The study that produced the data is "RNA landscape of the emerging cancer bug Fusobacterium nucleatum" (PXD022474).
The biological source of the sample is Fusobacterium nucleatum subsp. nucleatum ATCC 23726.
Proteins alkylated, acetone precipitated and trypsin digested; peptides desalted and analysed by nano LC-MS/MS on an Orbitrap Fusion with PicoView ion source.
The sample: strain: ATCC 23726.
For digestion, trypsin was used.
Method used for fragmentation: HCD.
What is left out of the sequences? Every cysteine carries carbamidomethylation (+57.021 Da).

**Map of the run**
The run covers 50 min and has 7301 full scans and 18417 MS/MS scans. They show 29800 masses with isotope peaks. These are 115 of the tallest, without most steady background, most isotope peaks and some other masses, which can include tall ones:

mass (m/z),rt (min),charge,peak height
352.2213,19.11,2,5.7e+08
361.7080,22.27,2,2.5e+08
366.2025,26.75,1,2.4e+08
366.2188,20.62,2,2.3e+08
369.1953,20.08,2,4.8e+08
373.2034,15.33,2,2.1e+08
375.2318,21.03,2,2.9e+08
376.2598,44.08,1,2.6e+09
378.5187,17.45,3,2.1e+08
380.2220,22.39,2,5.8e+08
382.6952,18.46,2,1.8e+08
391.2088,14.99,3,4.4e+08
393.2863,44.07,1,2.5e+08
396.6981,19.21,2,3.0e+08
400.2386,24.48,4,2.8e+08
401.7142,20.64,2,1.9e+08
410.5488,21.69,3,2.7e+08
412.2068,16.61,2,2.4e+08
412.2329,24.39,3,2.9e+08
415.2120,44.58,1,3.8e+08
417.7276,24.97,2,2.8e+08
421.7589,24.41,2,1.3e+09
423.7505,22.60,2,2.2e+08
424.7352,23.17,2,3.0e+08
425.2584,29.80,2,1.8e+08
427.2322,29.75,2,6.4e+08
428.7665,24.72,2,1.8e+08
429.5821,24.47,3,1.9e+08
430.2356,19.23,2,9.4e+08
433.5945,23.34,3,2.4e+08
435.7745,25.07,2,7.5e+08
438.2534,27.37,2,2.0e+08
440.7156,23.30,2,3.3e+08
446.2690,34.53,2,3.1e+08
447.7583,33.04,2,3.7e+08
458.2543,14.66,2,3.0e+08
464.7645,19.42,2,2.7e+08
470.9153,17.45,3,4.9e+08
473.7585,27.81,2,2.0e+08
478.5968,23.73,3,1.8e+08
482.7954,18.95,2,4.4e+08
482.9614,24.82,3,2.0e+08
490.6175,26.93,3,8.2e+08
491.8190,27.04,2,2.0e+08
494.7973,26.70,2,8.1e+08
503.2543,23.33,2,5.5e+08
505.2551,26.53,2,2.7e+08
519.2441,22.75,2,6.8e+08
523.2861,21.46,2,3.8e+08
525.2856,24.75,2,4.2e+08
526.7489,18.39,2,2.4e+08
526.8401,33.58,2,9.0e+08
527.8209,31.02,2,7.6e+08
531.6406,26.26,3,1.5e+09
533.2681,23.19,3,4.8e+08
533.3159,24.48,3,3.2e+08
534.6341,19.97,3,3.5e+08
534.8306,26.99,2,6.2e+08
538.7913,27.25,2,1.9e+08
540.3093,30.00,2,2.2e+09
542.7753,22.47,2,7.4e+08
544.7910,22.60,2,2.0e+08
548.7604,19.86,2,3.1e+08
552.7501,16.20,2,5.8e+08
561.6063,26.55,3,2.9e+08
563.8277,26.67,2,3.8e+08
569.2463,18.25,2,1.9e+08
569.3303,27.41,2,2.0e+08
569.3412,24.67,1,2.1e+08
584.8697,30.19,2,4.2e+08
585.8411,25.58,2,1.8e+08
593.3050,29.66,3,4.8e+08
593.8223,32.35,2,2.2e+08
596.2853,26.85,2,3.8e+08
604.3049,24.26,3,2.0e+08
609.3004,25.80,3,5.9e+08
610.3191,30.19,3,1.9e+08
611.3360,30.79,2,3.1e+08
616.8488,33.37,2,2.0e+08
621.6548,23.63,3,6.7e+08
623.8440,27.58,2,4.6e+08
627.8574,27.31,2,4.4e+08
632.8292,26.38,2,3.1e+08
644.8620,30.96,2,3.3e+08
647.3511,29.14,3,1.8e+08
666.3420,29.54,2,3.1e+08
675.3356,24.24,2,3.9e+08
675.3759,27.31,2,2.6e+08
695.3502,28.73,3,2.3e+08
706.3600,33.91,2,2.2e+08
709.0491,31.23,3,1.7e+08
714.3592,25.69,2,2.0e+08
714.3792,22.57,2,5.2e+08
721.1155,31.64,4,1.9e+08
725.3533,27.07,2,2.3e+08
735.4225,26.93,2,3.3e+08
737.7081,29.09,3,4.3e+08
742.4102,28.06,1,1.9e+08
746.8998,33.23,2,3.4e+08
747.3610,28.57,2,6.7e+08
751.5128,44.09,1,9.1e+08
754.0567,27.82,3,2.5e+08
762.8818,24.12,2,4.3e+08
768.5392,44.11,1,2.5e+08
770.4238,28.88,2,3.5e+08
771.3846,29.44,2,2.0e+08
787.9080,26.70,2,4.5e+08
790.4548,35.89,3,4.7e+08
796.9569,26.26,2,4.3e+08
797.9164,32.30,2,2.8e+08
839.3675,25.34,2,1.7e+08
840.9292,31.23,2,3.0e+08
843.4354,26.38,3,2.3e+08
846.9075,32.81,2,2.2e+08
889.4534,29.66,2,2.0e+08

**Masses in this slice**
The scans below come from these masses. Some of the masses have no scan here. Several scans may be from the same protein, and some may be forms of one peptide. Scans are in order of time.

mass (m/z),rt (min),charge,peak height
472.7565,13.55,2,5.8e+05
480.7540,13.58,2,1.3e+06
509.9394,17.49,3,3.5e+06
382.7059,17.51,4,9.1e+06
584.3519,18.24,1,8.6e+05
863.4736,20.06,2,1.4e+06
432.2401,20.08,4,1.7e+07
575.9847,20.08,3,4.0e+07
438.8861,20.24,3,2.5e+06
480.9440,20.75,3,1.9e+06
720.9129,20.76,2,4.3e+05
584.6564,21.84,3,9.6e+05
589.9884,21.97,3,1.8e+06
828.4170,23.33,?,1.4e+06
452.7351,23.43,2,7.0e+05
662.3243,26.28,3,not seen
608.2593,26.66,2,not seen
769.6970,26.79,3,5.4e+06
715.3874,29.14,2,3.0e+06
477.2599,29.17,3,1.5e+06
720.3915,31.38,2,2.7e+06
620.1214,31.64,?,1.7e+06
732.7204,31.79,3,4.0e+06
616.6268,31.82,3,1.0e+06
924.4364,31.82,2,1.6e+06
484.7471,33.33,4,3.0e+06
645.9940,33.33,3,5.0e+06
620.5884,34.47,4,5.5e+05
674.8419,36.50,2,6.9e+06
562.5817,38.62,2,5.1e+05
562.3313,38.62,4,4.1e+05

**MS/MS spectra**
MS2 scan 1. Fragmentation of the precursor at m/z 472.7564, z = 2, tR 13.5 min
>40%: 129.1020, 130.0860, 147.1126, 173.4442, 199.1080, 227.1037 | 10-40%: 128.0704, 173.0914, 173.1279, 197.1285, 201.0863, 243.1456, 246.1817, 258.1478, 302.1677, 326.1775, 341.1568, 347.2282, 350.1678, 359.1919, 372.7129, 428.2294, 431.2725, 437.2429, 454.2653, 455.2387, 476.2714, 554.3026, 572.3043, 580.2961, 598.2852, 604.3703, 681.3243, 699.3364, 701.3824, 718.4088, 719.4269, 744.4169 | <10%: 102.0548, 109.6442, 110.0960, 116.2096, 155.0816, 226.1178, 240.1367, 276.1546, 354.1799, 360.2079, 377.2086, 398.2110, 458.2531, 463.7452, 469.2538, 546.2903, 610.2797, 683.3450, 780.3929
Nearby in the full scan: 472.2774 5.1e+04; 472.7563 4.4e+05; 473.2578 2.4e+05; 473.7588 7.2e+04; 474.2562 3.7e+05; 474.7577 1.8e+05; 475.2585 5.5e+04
Best hit: no peptide assigned

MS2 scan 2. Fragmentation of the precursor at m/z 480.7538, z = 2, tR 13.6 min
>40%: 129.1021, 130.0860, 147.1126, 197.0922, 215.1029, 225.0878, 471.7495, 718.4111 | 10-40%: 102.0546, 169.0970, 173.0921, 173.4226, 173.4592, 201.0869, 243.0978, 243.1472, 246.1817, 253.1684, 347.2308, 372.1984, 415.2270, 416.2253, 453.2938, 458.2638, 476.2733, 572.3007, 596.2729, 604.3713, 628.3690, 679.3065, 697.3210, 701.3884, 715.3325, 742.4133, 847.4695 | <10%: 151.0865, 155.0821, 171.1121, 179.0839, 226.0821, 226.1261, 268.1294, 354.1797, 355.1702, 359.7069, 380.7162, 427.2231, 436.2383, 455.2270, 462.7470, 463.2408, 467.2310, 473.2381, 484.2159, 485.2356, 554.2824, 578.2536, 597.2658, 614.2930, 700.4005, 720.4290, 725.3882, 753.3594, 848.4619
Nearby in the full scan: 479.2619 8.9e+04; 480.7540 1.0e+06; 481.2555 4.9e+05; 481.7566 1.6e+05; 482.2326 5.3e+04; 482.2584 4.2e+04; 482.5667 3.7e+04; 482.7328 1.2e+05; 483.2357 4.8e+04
Best hit: [Acetyl]-AENKETVK
Confidence: probable
From: Elongation factor Ts (tsf, Q8R600)
Peak identities: y1 147.1126 | y6 718.4111 | y1-H2O 129.1021 | y1-NH3 130.0860 | prec-H2O++ 471.7495 | b2-H2O 225.0878 | a2 215.1029 | y3 347.2308 | y4 476.2733 | b6-H2O 697.3210 | b5-H2O 596.2729 | y4-H2O 458.2638 | y5 604.3713 | y6-NH3 701.3884 | y2 246.1817 | b2 243.0978 | immonium E 102.0546 | y7-H2O++ 415.2270 | int. NK 243.1472 | b6 715.3325 | y6++ 359.7069 | int. NKET 473.2381 | b4-H2O 467.2310 | y6-H2O 700.4005 | b4 485.2356

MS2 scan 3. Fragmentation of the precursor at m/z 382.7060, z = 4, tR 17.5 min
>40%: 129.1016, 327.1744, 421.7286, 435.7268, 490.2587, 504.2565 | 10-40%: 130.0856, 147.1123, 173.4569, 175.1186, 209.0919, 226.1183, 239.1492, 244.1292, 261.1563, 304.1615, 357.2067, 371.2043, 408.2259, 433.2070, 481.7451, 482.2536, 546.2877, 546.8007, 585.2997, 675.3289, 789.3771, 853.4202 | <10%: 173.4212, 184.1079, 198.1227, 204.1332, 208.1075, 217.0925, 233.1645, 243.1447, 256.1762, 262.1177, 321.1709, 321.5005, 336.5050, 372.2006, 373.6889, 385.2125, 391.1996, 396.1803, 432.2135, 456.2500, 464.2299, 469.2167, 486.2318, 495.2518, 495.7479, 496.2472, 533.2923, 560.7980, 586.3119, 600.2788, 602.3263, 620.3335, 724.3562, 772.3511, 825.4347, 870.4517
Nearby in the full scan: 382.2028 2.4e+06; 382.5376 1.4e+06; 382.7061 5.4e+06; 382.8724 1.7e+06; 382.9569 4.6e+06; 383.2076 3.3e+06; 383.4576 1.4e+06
Best hit: VREAEREHIFNK
Confidence: secure
From: Transcription termination/antitermination protein NusA (nusA, D5RDJ3)
Peak identities: b8++ 504.2565 | y1-H2O 129.1016 | b7++ 435.7268 | b6++ 371.2043 | y2 261.1563 | y3 408.2259 | y1-NH3 130.0856 | y1 147.1123 | b2-NH3 239.1492 | b7-NH3 853.4202 | y2-NH3 244.1292 | b5 585.2997 | b8-NH3++ iso1 496.2472 | b8-NH3++ 495.7479 | b9++ 560.7980 | y2-H2O 243.1447 | b2 256.1762 | b7 870.4517 | b4 456.2500 | y5-NH3++ 321.1709 | b3 385.2125 | y3-NH3 391.1996 | b8+++ 336.5050 | b8-H2O++ 495.2518 | b3-H2O++ 184.1079 | int. REAE 486.2318
Looks chimeric with: INKNEIEER/3 at m/z 382.20, with y1 175.1186 | y2 304.1615 | y3 433.2070 | y4 546.2877 | y5 675.3289 | y6 789.3771

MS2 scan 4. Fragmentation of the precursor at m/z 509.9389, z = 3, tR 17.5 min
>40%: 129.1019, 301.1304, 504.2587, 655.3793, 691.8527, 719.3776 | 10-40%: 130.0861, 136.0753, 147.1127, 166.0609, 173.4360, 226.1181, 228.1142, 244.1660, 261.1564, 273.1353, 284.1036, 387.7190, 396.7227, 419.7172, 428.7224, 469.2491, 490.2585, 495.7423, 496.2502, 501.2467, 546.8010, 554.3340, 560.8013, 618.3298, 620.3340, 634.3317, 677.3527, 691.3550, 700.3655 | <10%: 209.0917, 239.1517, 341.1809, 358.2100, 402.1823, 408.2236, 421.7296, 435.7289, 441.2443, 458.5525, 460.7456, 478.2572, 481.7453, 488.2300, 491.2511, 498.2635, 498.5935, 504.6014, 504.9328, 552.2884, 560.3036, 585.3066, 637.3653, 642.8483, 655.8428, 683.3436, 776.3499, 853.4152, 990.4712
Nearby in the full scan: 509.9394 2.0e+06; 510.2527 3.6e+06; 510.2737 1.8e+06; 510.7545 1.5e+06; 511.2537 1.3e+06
Same neutral mass as scan 3, at another charge and at about the same time. The peaks in common include that scan's b5, b7++, b8++, b9++, y1, y2 and y3.
Best hit: VREAEREHIFNK
Confidence: secure
From: Transcription termination/antitermination protein NusA (nusA, D5RDJ3)
Peak identities: b8++ 504.2587 | y1-H2O 129.1019 | b9++ 560.8013 | b11++ 691.3550 | b10++ 634.3317 | y1 147.1127 | b8-NH3++ 495.7423 | y1-NH3 130.0861 | y2 261.1564 | b7++ 435.7289 | b7-NH3 853.4152 | b9-NH3++ 552.2884 | b2-NH3 239.1517 | b5 585.3066 | b8-NH3 990.4712 | y3 408.2236

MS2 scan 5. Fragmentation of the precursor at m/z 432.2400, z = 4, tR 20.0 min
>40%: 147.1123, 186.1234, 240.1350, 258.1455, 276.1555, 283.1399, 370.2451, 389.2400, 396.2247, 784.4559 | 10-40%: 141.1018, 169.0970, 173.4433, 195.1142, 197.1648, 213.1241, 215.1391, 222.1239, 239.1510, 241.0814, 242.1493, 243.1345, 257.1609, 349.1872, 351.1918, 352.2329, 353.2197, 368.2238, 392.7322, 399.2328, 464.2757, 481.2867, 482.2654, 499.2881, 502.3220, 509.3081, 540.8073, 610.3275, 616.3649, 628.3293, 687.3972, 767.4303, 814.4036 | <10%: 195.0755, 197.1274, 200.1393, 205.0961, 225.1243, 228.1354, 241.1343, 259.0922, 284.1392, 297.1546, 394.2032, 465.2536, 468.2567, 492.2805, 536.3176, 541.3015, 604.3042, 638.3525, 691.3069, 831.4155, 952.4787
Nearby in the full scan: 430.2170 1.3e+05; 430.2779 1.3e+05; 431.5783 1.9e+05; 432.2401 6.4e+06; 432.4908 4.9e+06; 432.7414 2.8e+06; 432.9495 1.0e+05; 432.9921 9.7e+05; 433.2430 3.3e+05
Best hit: KQLEEEGKPANIIEK
Confidence: secure
From: Elongation factor Ts (tsf, Q8R600)
Peak identities: y7 784.4559 | y2-H2O 258.1455 | y3 389.2400 | b3 370.2451 | y2 276.1555 | b2-NH3 240.1350 | y1 147.1123 | int. GK 186.1234 | int. PAN 283.1399 | int. PANI 396.2247 | b4 499.2881 | int. EE-H2O 241.0814 | b2-H2O 239.1510 | b3-NH3 353.2197 | b2 257.1609 | y7-NH3 767.4303 | int. LE-CO 215.1391 | b3-H2O 352.2329 | int. PA 169.0970 | y7++ 392.7322 | int. LE 243.1345 | b5 628.3293 | int. QL 242.1493 | y4 502.3220 | int. PA-CO 141.1018 | int. PANII 509.3081 | b4-NH3 482.2654 | y10-H2O++ 540.8073 | y6 687.3972 | y5 616.3649 | int. PANIIE 638.3525 | y10-NH3++ 541.3015 | int. EE 259.0922 | int. NI 228.1354 | int. NI-CO 200.1393 | b11-NH3++ 604.3042 | int. LE-H2O 225.1243

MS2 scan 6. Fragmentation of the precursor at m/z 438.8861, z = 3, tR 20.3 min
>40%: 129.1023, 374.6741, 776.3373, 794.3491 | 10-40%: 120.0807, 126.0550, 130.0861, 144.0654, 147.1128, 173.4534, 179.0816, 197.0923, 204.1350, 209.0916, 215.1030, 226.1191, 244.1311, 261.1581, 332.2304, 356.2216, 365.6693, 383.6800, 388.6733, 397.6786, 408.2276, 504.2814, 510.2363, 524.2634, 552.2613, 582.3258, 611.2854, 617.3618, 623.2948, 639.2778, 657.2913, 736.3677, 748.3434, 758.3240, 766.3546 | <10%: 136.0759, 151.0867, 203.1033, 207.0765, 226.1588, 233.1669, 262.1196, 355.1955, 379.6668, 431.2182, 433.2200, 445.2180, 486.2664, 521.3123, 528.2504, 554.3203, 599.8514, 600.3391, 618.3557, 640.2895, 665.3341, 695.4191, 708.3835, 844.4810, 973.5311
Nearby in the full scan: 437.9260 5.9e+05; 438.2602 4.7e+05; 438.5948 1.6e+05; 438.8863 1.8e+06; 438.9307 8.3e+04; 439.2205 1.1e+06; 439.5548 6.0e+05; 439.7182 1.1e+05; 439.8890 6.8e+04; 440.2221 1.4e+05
Relative to scan 4, the neutral mass is about 213.16 Da lighter. The peaks in common include scan 4's y1, y2 and y3. Shifted by that mass, divided by the ion's charge: scan 4's b8++ to 397.6786 (b6++ here).
Best hit: [Acetyl]-EAEREHIFNK
Confidence: probable
From: Transcription termination/antitermination protein NusA (nusA, D5RDJ3)
Peak identities: y1-H2O 129.1023 | b6-H2O 776.3373 | b6 794.3491 | y2 261.1581 | immonium F 120.0807 | y1 147.1128 | y4-NH3 504.2814 | a1 144.0654 | b6-H2O++ 388.6733 | y1-NH3 130.0861 | y3 408.2276 | b5-H2O 639.2778 | b5 657.2913 | b6++ 397.6786 | y2-NH3 244.1311 | a2 215.1030 | b4-H2O 510.2363 | a6 766.3546 | int. EREH 552.2613 | y4 521.3123 | int. FN 262.1196 | b4 528.2504 | b7-H2O++ 445.2180

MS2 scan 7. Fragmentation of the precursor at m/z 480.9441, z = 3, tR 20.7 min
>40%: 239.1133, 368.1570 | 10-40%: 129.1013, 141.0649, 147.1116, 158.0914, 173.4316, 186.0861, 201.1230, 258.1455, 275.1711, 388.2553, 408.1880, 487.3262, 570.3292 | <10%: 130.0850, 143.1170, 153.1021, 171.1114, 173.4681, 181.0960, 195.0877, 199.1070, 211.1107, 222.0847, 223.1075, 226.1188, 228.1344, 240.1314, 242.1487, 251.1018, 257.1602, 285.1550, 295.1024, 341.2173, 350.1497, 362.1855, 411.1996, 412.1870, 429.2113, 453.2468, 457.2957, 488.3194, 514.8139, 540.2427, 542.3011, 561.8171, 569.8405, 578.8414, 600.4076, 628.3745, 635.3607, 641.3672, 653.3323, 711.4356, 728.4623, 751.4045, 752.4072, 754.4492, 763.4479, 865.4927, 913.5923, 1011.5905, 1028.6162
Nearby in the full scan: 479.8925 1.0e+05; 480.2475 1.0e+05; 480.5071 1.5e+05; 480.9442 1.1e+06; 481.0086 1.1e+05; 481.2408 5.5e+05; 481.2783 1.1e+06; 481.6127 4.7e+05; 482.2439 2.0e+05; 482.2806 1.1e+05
Best hit: NAVQN[Deamidated]GKQIVIQK
Confidence: secure
From: Transcription termination/antitermination protein NusA (nusA, D5RDJ3)
Peak identities: a2 158.0914 | y10-NH3++ 570.3292 | y1-H2O 129.1013 | b2 186.0861 | y2-NH3 258.1455 | y1 147.1116 | y4 487.3262 | y2 275.1711 | y3 388.2553 | a3 257.1602 | y9 1028.6162 | b3 285.1550 | y5 600.4076 | y8++ 457.2957 | y6 728.4623 | y9++ 514.8139 | y1-NH3 130.0850 | int. QN[Deamidated]GK 429.2113 | y8 913.5923 | y6-NH3 711.4356 | y9-NH3 1011.5905 | y10++ 578.8414 | int. QIV 341.2173 | y11++ 628.3745

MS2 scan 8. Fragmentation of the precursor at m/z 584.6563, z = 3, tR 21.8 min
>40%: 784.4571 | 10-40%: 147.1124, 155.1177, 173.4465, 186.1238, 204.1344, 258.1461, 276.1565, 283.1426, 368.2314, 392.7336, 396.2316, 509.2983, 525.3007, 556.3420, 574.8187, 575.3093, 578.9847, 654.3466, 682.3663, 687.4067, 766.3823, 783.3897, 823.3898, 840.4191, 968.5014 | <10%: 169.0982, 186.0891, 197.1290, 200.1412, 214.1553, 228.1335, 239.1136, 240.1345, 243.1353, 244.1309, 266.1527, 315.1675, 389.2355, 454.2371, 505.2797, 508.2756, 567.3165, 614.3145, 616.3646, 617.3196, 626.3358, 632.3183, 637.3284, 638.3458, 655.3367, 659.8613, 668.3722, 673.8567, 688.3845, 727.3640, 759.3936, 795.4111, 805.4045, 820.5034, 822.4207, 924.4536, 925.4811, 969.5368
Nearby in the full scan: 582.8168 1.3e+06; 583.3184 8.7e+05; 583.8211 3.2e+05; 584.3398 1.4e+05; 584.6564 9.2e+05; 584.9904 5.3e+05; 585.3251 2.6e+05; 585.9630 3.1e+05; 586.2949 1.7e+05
Compared with scan 5, this peptide measures about 26.02 Da heavier. Shared peaks include scan 5's y1, y2, y3, y5, y6, y7 and y7++. Moved by the same mass: that scan's b4 to 525.3007, b5 to 654.3466.
Best hit: [Delta:H(2)C(2)]-KQLEEEGKPANIIEK
Confidence: probable
From: Elongation factor Ts (tsf, Q8R600)
Peak identities: y7 784.4571 | int. GK 186.1238 | y7++ 392.7336 | y1 147.1124 | b7 840.4191 | int. PAN 283.1426 | b5 654.3466 | y2-H2O 258.1461 | b1 155.1177 | y2 276.1565 | b12++ 682.3663 | b6 783.3897 | b7-NH3 823.3898 | prec-NH3+++ 578.9847 | b4 525.3007 | y6 687.4067 | b8 968.5014 | b5-NH3 637.3284 | b11-NH3++ 617.3196 | y3 389.2355 | b12-NH3++ 673.8567 | b4-NH3 508.2756 | y5 616.3646 | int. LE 243.1353 | b2-NH3 266.1527 | int. NI 228.1335 | int. EGK 315.1675 | int. PA 169.0982 | int. AN 186.0891 | int. NI-CO 200.1412

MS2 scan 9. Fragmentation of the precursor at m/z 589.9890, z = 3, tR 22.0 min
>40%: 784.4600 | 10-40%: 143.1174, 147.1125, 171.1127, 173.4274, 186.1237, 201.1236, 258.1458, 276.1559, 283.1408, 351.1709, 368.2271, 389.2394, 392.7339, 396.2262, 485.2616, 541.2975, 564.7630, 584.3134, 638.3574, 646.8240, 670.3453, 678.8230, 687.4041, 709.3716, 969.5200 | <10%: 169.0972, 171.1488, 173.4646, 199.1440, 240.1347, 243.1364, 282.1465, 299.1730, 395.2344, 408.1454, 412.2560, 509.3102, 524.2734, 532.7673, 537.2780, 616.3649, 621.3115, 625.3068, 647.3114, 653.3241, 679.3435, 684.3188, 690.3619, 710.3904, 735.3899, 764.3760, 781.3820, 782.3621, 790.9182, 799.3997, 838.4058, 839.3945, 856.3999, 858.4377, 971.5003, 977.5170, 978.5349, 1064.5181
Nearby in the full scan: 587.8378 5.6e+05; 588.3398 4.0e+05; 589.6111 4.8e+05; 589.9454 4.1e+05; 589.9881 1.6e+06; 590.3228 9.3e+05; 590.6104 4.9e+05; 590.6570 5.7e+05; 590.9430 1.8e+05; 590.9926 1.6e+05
Compared with scan 5, this peptide measures about 42.01 Da heavier. Recurring here: scan 5's y1, y2, y3, y5, y6, y7 and y7++. Shifted by that mass: that scan's b2 to 299.1730, b3 to 412.2560, b4 to 541.2975, b5 to 670.3453.
Best hit: [Acetyl]-KQLEEEGKPANIIEK
Confidence: probable
From: Elongation factor Ts (tsf, Q8R600)
Peak identities: y7 784.4600 | y7++ 392.7339 | int. GK 186.1237 | int. PANI 396.2262 | b1 171.1127 | y2-H2O 258.1458 | y1 147.1125 | int. PAN 283.1408 | prec-NH3+++ 584.3134 | a1 143.1174 | y2 276.1559 | y3 389.2394 | b5 670.3453 | b4 541.2975 | y6 687.4041 | int. PANII 509.3102 | y13++ 735.3899 | b11-NH3++ 625.3068 | y5 616.3649 | b3 412.2560 | y14-NH3++ 790.9182 | b6-NH3 782.3621 | b2 299.1730 | b7 856.3999 | b6-H2O 781.3820 | b12++ 690.3619 | b9-NH3++ 532.7673 | b2-NH3 282.1465 | b3-NH3 395.2344 | b4-NH3 524.2734 | int. PA 169.0972 | b9-NH3 1064.5181

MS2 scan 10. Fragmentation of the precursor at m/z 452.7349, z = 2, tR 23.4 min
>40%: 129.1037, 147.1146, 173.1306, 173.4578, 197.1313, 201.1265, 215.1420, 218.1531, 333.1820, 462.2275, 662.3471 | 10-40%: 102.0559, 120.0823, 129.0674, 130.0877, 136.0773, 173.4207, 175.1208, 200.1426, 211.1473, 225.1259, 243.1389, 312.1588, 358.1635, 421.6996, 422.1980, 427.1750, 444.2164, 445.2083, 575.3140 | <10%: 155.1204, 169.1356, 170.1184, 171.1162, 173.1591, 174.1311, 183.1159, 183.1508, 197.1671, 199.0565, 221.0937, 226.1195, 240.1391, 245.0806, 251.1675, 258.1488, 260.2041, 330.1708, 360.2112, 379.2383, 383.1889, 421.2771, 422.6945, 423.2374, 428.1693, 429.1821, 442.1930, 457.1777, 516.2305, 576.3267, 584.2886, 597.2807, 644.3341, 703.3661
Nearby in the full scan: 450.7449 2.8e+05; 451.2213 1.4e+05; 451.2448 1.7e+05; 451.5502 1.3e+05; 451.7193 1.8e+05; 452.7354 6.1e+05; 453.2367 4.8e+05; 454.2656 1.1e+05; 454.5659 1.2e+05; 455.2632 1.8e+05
Best hit: EISLEDAK
Confidence: secure
From: Transcription termination/antitermination protein NusA (nusA, D5RDJ3)
Peak identities: a2 215.1420 | y6 662.3471 | y2 218.1531 | y1-H2O 129.1037 | y4 462.2275 | y1 147.1146 | y3 333.1820 | y2-NH3 201.1265 | y1-NH3 130.0877 | y5 575.3140 | y4-H2O 444.2164 | b3-H2O 312.1588 | a1 102.0559 | b2-H2O 225.1259 | y2-H2O 200.1426 | int. LED 358.1635 | b2 243.1389 | y6-H2O 644.3341 | b3 330.1708 | int. ED 245.0806

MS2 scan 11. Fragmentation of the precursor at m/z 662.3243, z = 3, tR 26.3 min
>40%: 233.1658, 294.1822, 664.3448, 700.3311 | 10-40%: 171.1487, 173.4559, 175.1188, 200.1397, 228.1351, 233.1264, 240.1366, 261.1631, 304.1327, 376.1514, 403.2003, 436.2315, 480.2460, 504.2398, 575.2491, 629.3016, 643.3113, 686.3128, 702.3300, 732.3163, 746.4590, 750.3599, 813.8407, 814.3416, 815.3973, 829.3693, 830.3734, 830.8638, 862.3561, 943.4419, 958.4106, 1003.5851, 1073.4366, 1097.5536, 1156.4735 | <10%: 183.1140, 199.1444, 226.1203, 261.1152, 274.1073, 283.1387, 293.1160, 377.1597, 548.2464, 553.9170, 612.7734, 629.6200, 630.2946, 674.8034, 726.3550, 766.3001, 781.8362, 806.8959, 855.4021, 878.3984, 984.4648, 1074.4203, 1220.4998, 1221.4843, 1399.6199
Best hit: VGDTLKFEVNCEDFRR
Confidence: probable
From: Transcription termination/antitermination protein NusA (nusA, D5RDJ3)
Peak identities: y11++ 750.3599 | y10++ 686.3128 | y1 175.1188 | y15+++ 629.3016 | y15++ 943.4419 | y12++ 806.8959 | y8++ 548.2464 | y9++ 612.7734
Looks chimeric with: FIPYDKM[Oxidation]DEEGYGEFK/3 at m/z 661.96, with y2 294.1822 | y4 480.2460 | y5 643.3113 | y6 700.3311 | y7 829.3693 | y8 958.4106 | y9 1073.4366

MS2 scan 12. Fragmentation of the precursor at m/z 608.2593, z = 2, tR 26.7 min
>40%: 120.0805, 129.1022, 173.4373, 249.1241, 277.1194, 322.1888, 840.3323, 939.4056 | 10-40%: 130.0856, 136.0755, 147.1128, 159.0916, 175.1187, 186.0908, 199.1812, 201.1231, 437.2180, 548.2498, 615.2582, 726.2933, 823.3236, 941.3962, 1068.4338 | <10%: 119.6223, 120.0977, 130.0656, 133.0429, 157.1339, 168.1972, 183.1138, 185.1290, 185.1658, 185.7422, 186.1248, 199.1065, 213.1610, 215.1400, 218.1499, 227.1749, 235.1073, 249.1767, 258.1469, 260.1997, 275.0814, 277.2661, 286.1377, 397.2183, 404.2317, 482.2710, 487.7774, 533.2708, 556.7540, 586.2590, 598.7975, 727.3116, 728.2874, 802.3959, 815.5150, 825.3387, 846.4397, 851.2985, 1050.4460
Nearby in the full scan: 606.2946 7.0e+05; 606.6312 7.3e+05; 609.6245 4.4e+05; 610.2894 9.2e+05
Best hit: FEVNCEDFR
Confidence: secure
From: Transcription termination/antitermination protein NusA (nusA, D5RDJ3)
Peak identities: immonium F 120.0805 | a2 249.1241 | b2 277.1194 | y2 322.1888 | y7 939.4056 | y6 840.3323 | y5 726.2933 | y1 175.1187 | y8 1068.4338 | y3 437.2180 | y4-H2O 548.2498 | y8-H2O 1050.4460 | int. NC 275.0814 | immonium C(cam) 133.0429

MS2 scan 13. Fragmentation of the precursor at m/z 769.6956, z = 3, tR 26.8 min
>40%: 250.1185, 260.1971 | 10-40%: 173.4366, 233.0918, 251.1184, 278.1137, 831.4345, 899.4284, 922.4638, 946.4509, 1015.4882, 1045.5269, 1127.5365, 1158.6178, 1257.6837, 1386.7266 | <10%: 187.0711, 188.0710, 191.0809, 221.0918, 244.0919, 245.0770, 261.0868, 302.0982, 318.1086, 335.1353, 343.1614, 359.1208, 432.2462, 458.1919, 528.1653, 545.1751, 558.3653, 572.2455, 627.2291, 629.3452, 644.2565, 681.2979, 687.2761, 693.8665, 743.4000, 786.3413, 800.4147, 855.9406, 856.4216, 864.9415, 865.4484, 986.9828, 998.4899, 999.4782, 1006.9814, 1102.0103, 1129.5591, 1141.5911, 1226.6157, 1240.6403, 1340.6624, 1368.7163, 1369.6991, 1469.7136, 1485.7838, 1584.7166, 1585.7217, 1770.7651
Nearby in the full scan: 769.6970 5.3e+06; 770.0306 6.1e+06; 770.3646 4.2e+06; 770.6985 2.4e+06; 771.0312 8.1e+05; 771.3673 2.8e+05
Best hit: NYGEDENVEVIVDRENGDIK
Confidence: secure
From: Transcription termination/antitermination protein NusA (nusA, D5RDJ3)
Peak identities: a2 250.1185 | y2 260.1971 | y18++ 1015.4882 | y10 1158.6178 | b2 278.1137 | y12 1386.7266 | y11 1257.6837 | y9 1045.5269 | y7 831.4345 | y16++ 922.4638 | y8 946.4509 | b2-NH3 261.0868 | int. DEN 359.1208 | y15++ iso1 865.4484 | int. ED 245.0770 | y14++ 800.4147 | y12++ 693.8665 | b3 335.1353 | y15++ 864.9415 | int. GED 302.0982 | y13++ 743.4000 | y13 1485.7838 | y12-NH3 1369.6991 | y11++ 629.3452 | int. ENV 343.1614 | y15-NH3++ 856.4216 | b3-NH3 318.1086 | y18-NH3++ 1006.9814 | y12-H2O 1368.7163 | int. DENV 458.1919 | y10-NH3 1141.5911 | int. GE 187.0711 | y17++ 986.9828 | int. YG 221.0918 | y15-H2O++ 855.9406 | y4 432.2462 | int. EN 244.0919

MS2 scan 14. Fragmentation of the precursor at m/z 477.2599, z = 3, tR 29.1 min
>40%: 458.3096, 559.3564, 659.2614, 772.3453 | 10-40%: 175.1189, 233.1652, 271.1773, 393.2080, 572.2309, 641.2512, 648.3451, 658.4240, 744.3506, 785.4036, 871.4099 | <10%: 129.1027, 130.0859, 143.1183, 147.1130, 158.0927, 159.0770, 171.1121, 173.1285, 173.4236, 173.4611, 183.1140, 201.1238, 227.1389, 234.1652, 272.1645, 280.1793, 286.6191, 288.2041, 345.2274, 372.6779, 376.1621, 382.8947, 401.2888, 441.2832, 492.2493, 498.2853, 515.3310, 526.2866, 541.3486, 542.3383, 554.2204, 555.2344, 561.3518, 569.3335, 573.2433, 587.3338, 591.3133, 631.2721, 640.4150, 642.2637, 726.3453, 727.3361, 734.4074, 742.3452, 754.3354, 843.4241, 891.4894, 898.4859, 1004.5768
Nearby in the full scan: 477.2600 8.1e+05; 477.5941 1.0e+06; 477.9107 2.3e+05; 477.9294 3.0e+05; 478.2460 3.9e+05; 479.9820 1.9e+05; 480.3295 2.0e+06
Best hit: [Acetyl]-EREDSIVTGIIR
Confidence: probable
From: Transcription termination/antitermination protein NusA (nusA, D5RDJ3)
Peak identities: y5 559.3564 | b5 659.2614 | y4 458.3096 | b6 772.3453 | a6 744.3506 | y6 658.4240 | b4 572.2309 | b5-H2O 641.2512 | y1 175.1189 | y2-NH3 271.1773 | b7 871.4099 | b6-H2O 754.3354 | y2 288.2041 | y3 401.2888 | a7 843.4241 | y6-H2O 640.4150 | int. GI-CO 143.1183 | int. SI-CO 173.1285 | a5 631.2721 | y5++ 280.1793 | int. SI 201.1238 | y4-NH3 441.2832 | y5-H2O 541.3486 | b4-H2O 554.2204 | int. GI 171.1121 | y1-NH3 158.0927 | int. TG 159.0770 | int. SI-H2O 183.1140 | b4++ 286.6191

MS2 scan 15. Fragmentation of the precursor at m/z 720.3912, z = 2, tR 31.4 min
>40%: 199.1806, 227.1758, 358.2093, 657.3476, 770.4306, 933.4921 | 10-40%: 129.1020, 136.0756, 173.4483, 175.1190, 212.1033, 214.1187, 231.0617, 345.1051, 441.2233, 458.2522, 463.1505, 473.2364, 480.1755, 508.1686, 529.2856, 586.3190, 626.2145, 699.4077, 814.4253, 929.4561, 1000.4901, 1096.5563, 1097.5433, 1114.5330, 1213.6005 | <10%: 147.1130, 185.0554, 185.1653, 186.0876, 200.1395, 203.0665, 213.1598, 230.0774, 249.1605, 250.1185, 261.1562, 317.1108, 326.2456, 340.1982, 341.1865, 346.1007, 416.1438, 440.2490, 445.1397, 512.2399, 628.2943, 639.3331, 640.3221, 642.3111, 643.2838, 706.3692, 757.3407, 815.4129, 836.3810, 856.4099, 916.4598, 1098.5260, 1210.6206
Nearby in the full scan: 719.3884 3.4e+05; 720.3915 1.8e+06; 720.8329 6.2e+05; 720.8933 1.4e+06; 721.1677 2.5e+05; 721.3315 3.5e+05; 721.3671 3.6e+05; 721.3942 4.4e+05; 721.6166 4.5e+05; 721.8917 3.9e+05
Best hit: IIVNADDLLDPNK
Confidence: secure
From: Transcription termination/antitermination protein NusA (nusA, D5RDJ3)
Peak identities: a2 199.1806 | y3 358.2093 | b2 227.1758 | y11 1213.6005 | y10 1114.5330 | y4 473.2364 | y9 1000.4901 | y8 929.4561 | y5 586.3190 | int. VN 214.1187 | y7 814.4253 | y1-H2O 129.1020 | y6 699.4077 | int. PN 212.1033 | y3-NH3 341.1865 | int. IV-CO 185.1653 | y2 261.1562 | y3-H2O 340.1982 | b3 326.2456 | int. NADD 416.1438 | y1 147.1130 | int. IV 213.1598 | int. NA 186.0876
Looks chimeric with: DDNYYLQAPWR/2 at m/z 720.83, with y1 175.1190 | b2 231.0617 | b3 345.1051 | y3 458.2522 | b4 508.1686 | y4 529.2856 | y5 657.3476 | y6 770.4306 | y7 933.4921 | y8 1096.5563

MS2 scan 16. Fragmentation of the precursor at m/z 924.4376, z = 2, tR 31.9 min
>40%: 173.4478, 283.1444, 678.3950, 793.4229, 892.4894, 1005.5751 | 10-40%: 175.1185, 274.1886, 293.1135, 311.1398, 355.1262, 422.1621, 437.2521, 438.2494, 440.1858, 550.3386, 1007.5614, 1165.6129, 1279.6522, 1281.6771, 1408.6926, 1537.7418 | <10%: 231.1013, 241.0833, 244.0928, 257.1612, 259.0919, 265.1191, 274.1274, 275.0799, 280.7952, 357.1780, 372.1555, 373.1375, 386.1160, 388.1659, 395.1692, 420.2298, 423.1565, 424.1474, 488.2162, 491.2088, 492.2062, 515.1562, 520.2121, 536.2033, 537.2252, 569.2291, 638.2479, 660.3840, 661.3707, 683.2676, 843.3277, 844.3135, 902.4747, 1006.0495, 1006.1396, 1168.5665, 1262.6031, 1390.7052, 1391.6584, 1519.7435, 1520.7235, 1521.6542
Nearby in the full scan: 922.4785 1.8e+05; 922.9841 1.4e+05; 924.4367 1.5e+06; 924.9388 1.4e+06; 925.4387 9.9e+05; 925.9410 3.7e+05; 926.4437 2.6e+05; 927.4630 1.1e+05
Best hit: FYEENCLVDQIYVR
Confidence: secure
From: Elongation factor Ts (tsf, Q8R600)
Peak identities: a2 283.1444 | y6 793.4229 | y5 678.3950 | y7 892.4894 | y8 1005.5751 | y3 437.2521 | y10 1279.6522 | y1 175.1185 | b2 311.1398 | y9 1165.6129 | y11 1408.6926 | y12 1537.7418 | y4 550.3386 | int. YE 293.1135 | y2 274.1886 | b3 440.1858 | int. EEN-H2O 355.1262 | int. EE-H2O 241.0833 | y5-NH3 661.3707 | y11-NH3 1391.6584 | y3-NH3 420.2298 | y12-NH3 1520.7235 | int. EE 259.0919 | int. EN 244.0928 | int. NC 275.0799 | int. NCL 388.1659 | b5 683.2676 | int. YE-CO 265.1191 | b4 569.2291 | int. DQI 357.1780 | y12-H2O 1519.7435 | int. EEN 373.1375 | int. YEEN 536.2033 | y2-NH3 257.1612 | int. CLVD 488.2162

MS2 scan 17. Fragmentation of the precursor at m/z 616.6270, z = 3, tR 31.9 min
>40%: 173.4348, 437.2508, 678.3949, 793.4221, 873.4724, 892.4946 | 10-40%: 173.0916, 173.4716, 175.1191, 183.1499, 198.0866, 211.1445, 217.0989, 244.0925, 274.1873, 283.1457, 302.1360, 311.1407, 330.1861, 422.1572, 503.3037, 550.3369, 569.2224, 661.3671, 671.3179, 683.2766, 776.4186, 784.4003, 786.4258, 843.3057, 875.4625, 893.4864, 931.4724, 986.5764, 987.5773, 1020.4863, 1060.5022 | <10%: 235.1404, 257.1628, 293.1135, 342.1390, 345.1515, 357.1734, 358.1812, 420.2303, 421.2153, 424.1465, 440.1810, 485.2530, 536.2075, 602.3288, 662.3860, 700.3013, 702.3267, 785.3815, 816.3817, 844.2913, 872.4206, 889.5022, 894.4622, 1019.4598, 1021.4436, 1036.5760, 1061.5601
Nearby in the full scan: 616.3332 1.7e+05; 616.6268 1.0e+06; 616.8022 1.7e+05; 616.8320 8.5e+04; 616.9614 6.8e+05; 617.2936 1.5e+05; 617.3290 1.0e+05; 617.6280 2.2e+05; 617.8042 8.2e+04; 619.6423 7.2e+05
The same neutral mass as scan 16, at another charge and at about the same time. The peaks in common include that scan's b5, y1, y2, y3, y4, y5, y6 and y7.
Best hit: FYEENCLVDQIYVR
Confidence: secure
From: Elongation factor Ts (tsf, Q8R600)
Peak identities: y6 793.4221 | y7 892.4946 | y3 437.2508 | y5 678.3949 | y1 175.1191 | y4 550.3369 | a2 283.1457 | int. EN 244.0925 | b6 843.3057 | y5-NH3 661.3671 | b4 569.2224 | y7-NH3 875.4625 | b2 311.1407 | int. YEE 422.1572 | b5 683.2766 | y8-H2O 987.5773 | y2 274.1873 | b3 440.1810 | y3-NH3 420.2303 | int. YE 293.1135 | y2-NH3 257.1628

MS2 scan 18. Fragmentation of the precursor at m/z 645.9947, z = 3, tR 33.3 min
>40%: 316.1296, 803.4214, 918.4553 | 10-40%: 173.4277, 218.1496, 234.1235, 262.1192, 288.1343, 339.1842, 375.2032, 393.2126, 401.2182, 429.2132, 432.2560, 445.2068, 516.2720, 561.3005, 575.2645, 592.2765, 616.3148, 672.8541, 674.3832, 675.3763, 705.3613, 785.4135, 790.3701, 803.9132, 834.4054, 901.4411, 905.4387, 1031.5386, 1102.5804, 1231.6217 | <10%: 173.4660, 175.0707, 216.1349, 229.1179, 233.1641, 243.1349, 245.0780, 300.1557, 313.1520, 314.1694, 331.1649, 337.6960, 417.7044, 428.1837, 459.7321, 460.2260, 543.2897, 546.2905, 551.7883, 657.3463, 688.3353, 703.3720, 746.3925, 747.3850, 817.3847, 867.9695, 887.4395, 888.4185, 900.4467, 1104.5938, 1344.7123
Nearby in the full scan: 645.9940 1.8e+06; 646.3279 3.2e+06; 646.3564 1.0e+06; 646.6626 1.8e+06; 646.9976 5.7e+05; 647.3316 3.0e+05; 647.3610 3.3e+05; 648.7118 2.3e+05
Best hit: DSKNFLEALDELEREK
Confidence: secure
From: Transcription termination/antitermination protein NusA (nusA, D5RDJ3)
Peak identities: y7 918.4553 | y6 803.4214 | y5 674.3832 | y8 1031.5386 | y9 1102.5804 | y4 561.3005 | y10 1231.6217 | b5 592.2765 | b8 905.4387 | b7 834.4054 | y3 432.2560 | int. NF-CO 234.1235 | b6 705.3613 | int. NF 262.1192 | int. NFL 375.2032 | y10++ 616.3148 | y8++ 516.2720 | y11++ 672.8541 | y6-H2O 785.4135 | y7-NH3 901.4411 | y6-H2O++ 393.2126 | b4 445.2068 | y7-H2O 900.4467 | y12++ 746.3925 | y7++ 459.7321 | b7++ 417.7044 | b7-NH3 817.3847 | b8-NH3 888.4185 | int. SK 216.1349 | a2 175.0707 | y9++ 551.7883 | b12++ 688.3353 | b3-H2O 313.1520 | y5-NH3 657.3463 | y11 1344.7123 | b8-H2O 887.4395 | int. LEA 314.1694 | b4-NH3 428.1837 | int. ALD 300.1557 | int. DE 245.0780 | y4-H2O 543.2897 | int. LE 243.1349 | y5++ 337.6960 | int. LD 229.1179 | b3 331.1649

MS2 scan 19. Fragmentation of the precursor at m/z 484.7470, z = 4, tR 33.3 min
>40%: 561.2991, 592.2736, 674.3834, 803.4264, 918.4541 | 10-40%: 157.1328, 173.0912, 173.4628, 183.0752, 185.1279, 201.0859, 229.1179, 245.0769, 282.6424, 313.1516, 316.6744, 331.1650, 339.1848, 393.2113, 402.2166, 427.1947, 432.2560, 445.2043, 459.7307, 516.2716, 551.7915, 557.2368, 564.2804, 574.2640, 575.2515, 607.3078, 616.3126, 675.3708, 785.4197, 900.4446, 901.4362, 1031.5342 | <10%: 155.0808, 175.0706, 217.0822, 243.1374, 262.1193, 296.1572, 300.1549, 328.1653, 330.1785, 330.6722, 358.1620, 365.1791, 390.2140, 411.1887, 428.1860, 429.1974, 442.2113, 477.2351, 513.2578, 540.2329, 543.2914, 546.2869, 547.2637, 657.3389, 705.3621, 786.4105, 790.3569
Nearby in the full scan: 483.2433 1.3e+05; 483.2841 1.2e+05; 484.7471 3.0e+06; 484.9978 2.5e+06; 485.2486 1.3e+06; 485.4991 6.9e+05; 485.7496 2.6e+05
The same neutral mass as scan 18, in a different charge state and at about the same time. Recurring here: that scan's y5, y6, y7, y7++, y8, y8++, y9++ and y10++.
Best hit: DSKNFLEALDELEREK
Confidence: secure
From: Transcription termination/antitermination protein NusA (nusA, D5RDJ3)
Peak identities: y7 918.4541 | b5 592.2736 | y6 803.4264 | y5 674.3834 | y4 561.2991 | y10-H2O++ 607.3078 | y8++ 516.2716 | y9++ 551.7915 | y10++ 616.3126 | y7++ 459.7307 | b5-NH3 575.2515 | int. AL-CO 157.1328 | y3 432.2560 | y8 1031.5342 | b4 445.2043 | int. EA 201.0859 | int. EA-CO 173.0912 | b5-H2O 574.2640 | int. DE 245.0769 | y6++ 402.2166 | int. LD 229.1179 | y6-H2O++ 393.2113 | b3 331.1650 | b4-H2O 427.1947 | a5 564.2804 | int. EA-H2O 183.0752 | y6-H2O 785.4197 | y7-H2O 900.4446 | b3-H2O 313.1516 | int. AL 185.1279 | int. LDE 358.1620 | int. DE-CO 217.0822 | int. ALD 300.1549 | y4-H2O 543.2914 | int. SKN 330.1785 | int. NF 262.1193 | a2 175.0706 | b6 705.3621 | int. EALD 429.1974 | int. KNF 390.2140

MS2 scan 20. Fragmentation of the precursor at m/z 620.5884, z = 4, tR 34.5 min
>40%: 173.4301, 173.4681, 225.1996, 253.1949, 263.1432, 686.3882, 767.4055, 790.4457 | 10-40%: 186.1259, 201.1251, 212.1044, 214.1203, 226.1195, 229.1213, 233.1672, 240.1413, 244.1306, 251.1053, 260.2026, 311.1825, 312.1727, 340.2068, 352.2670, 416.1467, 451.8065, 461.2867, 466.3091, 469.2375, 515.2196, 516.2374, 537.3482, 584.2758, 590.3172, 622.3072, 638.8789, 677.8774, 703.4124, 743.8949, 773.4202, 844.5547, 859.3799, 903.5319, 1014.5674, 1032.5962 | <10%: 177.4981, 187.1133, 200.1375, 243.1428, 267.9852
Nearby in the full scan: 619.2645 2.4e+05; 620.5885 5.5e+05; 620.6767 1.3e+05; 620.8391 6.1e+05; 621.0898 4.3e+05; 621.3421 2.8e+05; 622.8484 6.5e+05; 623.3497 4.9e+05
Best hit: [Delta:H(2)C(2)]-IIVNADDLLDPNKEISLEDAKK
Confidence: uncertain
From: Transcription termination/antitermination protein NusA (nusA, D5RDJ3), if the peptide is right
Peak identities: y12++ 686.3882 | a2 225.1996 | b2 253.1949 | b7 767.4055 | y7 790.4457 | b4 466.3091 | y13++ 743.8949 | b5 537.3482 | b3 352.2670 | y5 590.3172 | y8 903.5319 | y7-NH3 773.4202 | int. NADD 416.1467 | y4 461.2867 | y9-H2O 1014.5674 | y12-NH3++ 677.8774 | y6 703.4124

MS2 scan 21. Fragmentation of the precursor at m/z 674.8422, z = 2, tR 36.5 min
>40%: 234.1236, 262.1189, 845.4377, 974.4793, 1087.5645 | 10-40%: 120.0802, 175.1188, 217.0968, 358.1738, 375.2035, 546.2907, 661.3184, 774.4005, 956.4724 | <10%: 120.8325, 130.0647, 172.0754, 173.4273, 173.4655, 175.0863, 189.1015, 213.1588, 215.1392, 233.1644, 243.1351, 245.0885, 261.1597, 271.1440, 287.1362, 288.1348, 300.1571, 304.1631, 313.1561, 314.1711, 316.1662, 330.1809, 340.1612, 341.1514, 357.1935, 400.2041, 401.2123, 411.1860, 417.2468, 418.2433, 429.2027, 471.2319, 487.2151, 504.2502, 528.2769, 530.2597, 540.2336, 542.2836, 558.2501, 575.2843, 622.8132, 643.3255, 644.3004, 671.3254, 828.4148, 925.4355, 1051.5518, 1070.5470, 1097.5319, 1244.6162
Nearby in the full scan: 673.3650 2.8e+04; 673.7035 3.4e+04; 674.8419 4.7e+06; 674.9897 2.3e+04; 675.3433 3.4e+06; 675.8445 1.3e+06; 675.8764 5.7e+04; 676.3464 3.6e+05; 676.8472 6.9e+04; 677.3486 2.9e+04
Best hit: NFLEALDELER
Confidence: secure
From: Transcription termination/antitermination protein NusA (nusA, D5RDJ3)
Peak identities: a2 234.1236 | y8 974.4793 | y9 1087.5645 | y7 845.4377 | b2 262.1189 | b3 375.2035 | y4 546.2907 | y6 774.4005 | y5 661.3184 | immonium F 120.0802 | y1 175.1188 | y8-H2O 956.4724 | b3-NH3 358.1738 | y3 417.2468 | int. LE 243.1351 | b3-H2O 357.1935 | int. FL-CO 233.1644 | int. LEA 314.1711 | int. LE-CO 215.1392 | int. FL 261.1597 | y2 304.1631 | b4 504.2502 | y4-H2O 528.2769 | b4-NH3 487.2151 | y2-NH3 287.1362 | y9-NH3 1070.5470 | y7-NH3 828.4148 | b5 575.2843 | int. ALD 300.1571

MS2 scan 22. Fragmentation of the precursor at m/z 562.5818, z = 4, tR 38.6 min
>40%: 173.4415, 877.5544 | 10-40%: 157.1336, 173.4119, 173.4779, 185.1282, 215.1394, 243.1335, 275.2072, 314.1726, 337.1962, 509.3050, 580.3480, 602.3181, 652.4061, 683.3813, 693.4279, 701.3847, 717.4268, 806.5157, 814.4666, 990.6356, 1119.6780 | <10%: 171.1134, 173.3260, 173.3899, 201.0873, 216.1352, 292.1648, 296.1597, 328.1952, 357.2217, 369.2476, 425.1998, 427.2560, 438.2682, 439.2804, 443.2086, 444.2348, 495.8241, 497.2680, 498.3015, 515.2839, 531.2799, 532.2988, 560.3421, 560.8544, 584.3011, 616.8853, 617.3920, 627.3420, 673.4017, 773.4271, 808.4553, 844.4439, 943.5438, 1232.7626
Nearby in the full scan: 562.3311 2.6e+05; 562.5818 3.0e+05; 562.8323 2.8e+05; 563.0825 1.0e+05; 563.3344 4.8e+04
Best hit: GISKESVLEAIELALLAAYKK isolated at M+1
Confidence: secure
From: Transcription termination/antitermination protein NusA (nusA, D5RDJ3)
Peak identities: y8 877.5544 | b7 701.3847 | y5 580.3480 | y10 1119.6780 | int. LE 243.1335 | y9 990.6356 | y7 806.5157 | y6 693.4279 | int. LEA 314.1726 | int. LE-CO 215.1394 | int. AI-CO 157.1336 | b7-H2O 683.3813 | int. AI 185.1282 | b6 602.3181 | y4 509.3050 | b8 814.4666 | y12++ 652.4061 | y2 275.2072 | int. SK 216.1352 | int. EA 201.0873 | int. LEAI 427.2560 | y10++ 560.3421 | y3 438.2682 | int. YK 292.1648 | b5 515.2839 | y8++ 439.2804 | b2 171.1134 | y9++ 495.8241 | y11++ iso1 617.3920 | y11 1232.7626 | int. LEA-H2O 296.1597 | b6-H2O 584.3011 | y11++ 616.8853 | b5-H2O 497.2680 | int. ALLA 369.2476

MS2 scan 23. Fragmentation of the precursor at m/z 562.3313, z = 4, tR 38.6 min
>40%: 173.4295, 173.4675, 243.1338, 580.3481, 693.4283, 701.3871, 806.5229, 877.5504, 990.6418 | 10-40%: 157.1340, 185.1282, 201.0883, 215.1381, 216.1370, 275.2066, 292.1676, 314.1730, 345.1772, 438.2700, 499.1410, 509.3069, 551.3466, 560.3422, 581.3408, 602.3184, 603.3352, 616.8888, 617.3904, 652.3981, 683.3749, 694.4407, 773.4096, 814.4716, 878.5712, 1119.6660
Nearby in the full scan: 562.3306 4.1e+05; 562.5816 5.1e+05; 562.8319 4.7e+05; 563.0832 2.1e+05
Best hit: GISKESVLEAIELALLAAYKK
Confidence: secure
From: Transcription termination/antitermination protein NusA (nusA, D5RDJ3)
Peak identities: y8 877.5504 | b7 701.3871 | y5 580.3481 | y6 693.4283 | int. LE 243.1338 | y7 806.5229 | y9 990.6418 | int. LEA 314.1730 | y10 1119.6660 | int. LE-CO 215.1381 | b7-H2O 683.3749 | y4 509.3069 | b6 602.3184 | b8 814.4716 | int. AI 185.1282 | y3 438.2700 | int. AI-CO 157.1340 | y11++ iso1 617.3904 | int. SKE 345.1772 | y2 275.2066 | y11++ 616.8888 | y10++ 560.3422 | int. YK 292.1676 | int. EA 201.0883 | y10-H2O++ 551.3466 | y12++ 652.3981

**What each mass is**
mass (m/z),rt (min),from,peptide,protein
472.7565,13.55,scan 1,not assigned,-
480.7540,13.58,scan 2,[Acetyl]-AENKETVK,tsf
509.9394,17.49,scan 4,VREAEREHIFNK,nusA
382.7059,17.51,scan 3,VREAEREHIFNK,nusA
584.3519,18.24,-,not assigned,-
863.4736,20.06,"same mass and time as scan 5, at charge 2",KQLEEEGKPANIIEK,tsf
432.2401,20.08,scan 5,KQLEEEGKPANIIEK,tsf
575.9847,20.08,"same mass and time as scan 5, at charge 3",KQLEEEGKPANIIEK,tsf
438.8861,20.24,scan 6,[Acetyl]-EAEREHIFNK,nusA
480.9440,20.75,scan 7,NAVQN[Deamidated]GKQIVIQK,nusA
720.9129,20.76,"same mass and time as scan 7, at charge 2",NAVQN[Deamidated]GKQIVIQK,nusA
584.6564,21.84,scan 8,[Delta:H(2)C(2)]-KQLEEEGKPANIIEK,tsf
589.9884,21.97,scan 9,[Acetyl]-KQLEEEGKPANIIEK,tsf
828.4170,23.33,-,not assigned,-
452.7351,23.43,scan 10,EISLEDAK,nusA
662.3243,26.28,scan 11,VGDTLKFEVNCEDFRR,nusA
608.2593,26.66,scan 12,FEVNCEDFR,nusA
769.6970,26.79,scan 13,NYGEDENVEVIVDRENGDIK,nusA
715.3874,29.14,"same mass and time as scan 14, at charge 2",[Acetyl]-EREDSIVTGIIR,nusA
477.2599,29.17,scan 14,[Acetyl]-EREDSIVTGIIR,nusA
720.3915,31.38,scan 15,IIVNADDLLDPNK,nusA
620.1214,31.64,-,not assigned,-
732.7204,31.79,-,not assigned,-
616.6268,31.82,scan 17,FYEENCLVDQIYVR,tsf
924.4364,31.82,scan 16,FYEENCLVDQIYVR,tsf
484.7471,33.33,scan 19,DSKNFLEALDELEREK,nusA
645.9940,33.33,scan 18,DSKNFLEALDELEREK,nusA
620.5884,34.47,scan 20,[Delta:H(2)C(2)]-IIVNADDLLDPNKEISLEDAKK (only a guess),"nusA, if the peptide is right"
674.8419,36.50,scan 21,NFLEALDELER,nusA
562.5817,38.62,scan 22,GISKESVLEAIELALLAAYKK isolated at M+1,nusA
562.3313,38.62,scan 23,GISKESVLEAIELALLAAYKK,nusA

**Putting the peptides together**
- Scans 2, 5, 8, 9, 16 and 17: 3 peptides of Elongation factor Ts (tsf, Q8R600). These scans cover residues 216-230 and 239-260 of its 297 residues.
- Scans 3, 4, 6, 7, 10, 11, 12, 13, 14, 15, 18, 19, 21, 22 and 23: 12 peptides of Transcription termination/antitermination protein NusA (nusA, D5RDJ3). These scans cover residues 5-61, 67-87, 95-135 and 138-149 of its 357 residues. Scan 20 may belong here too.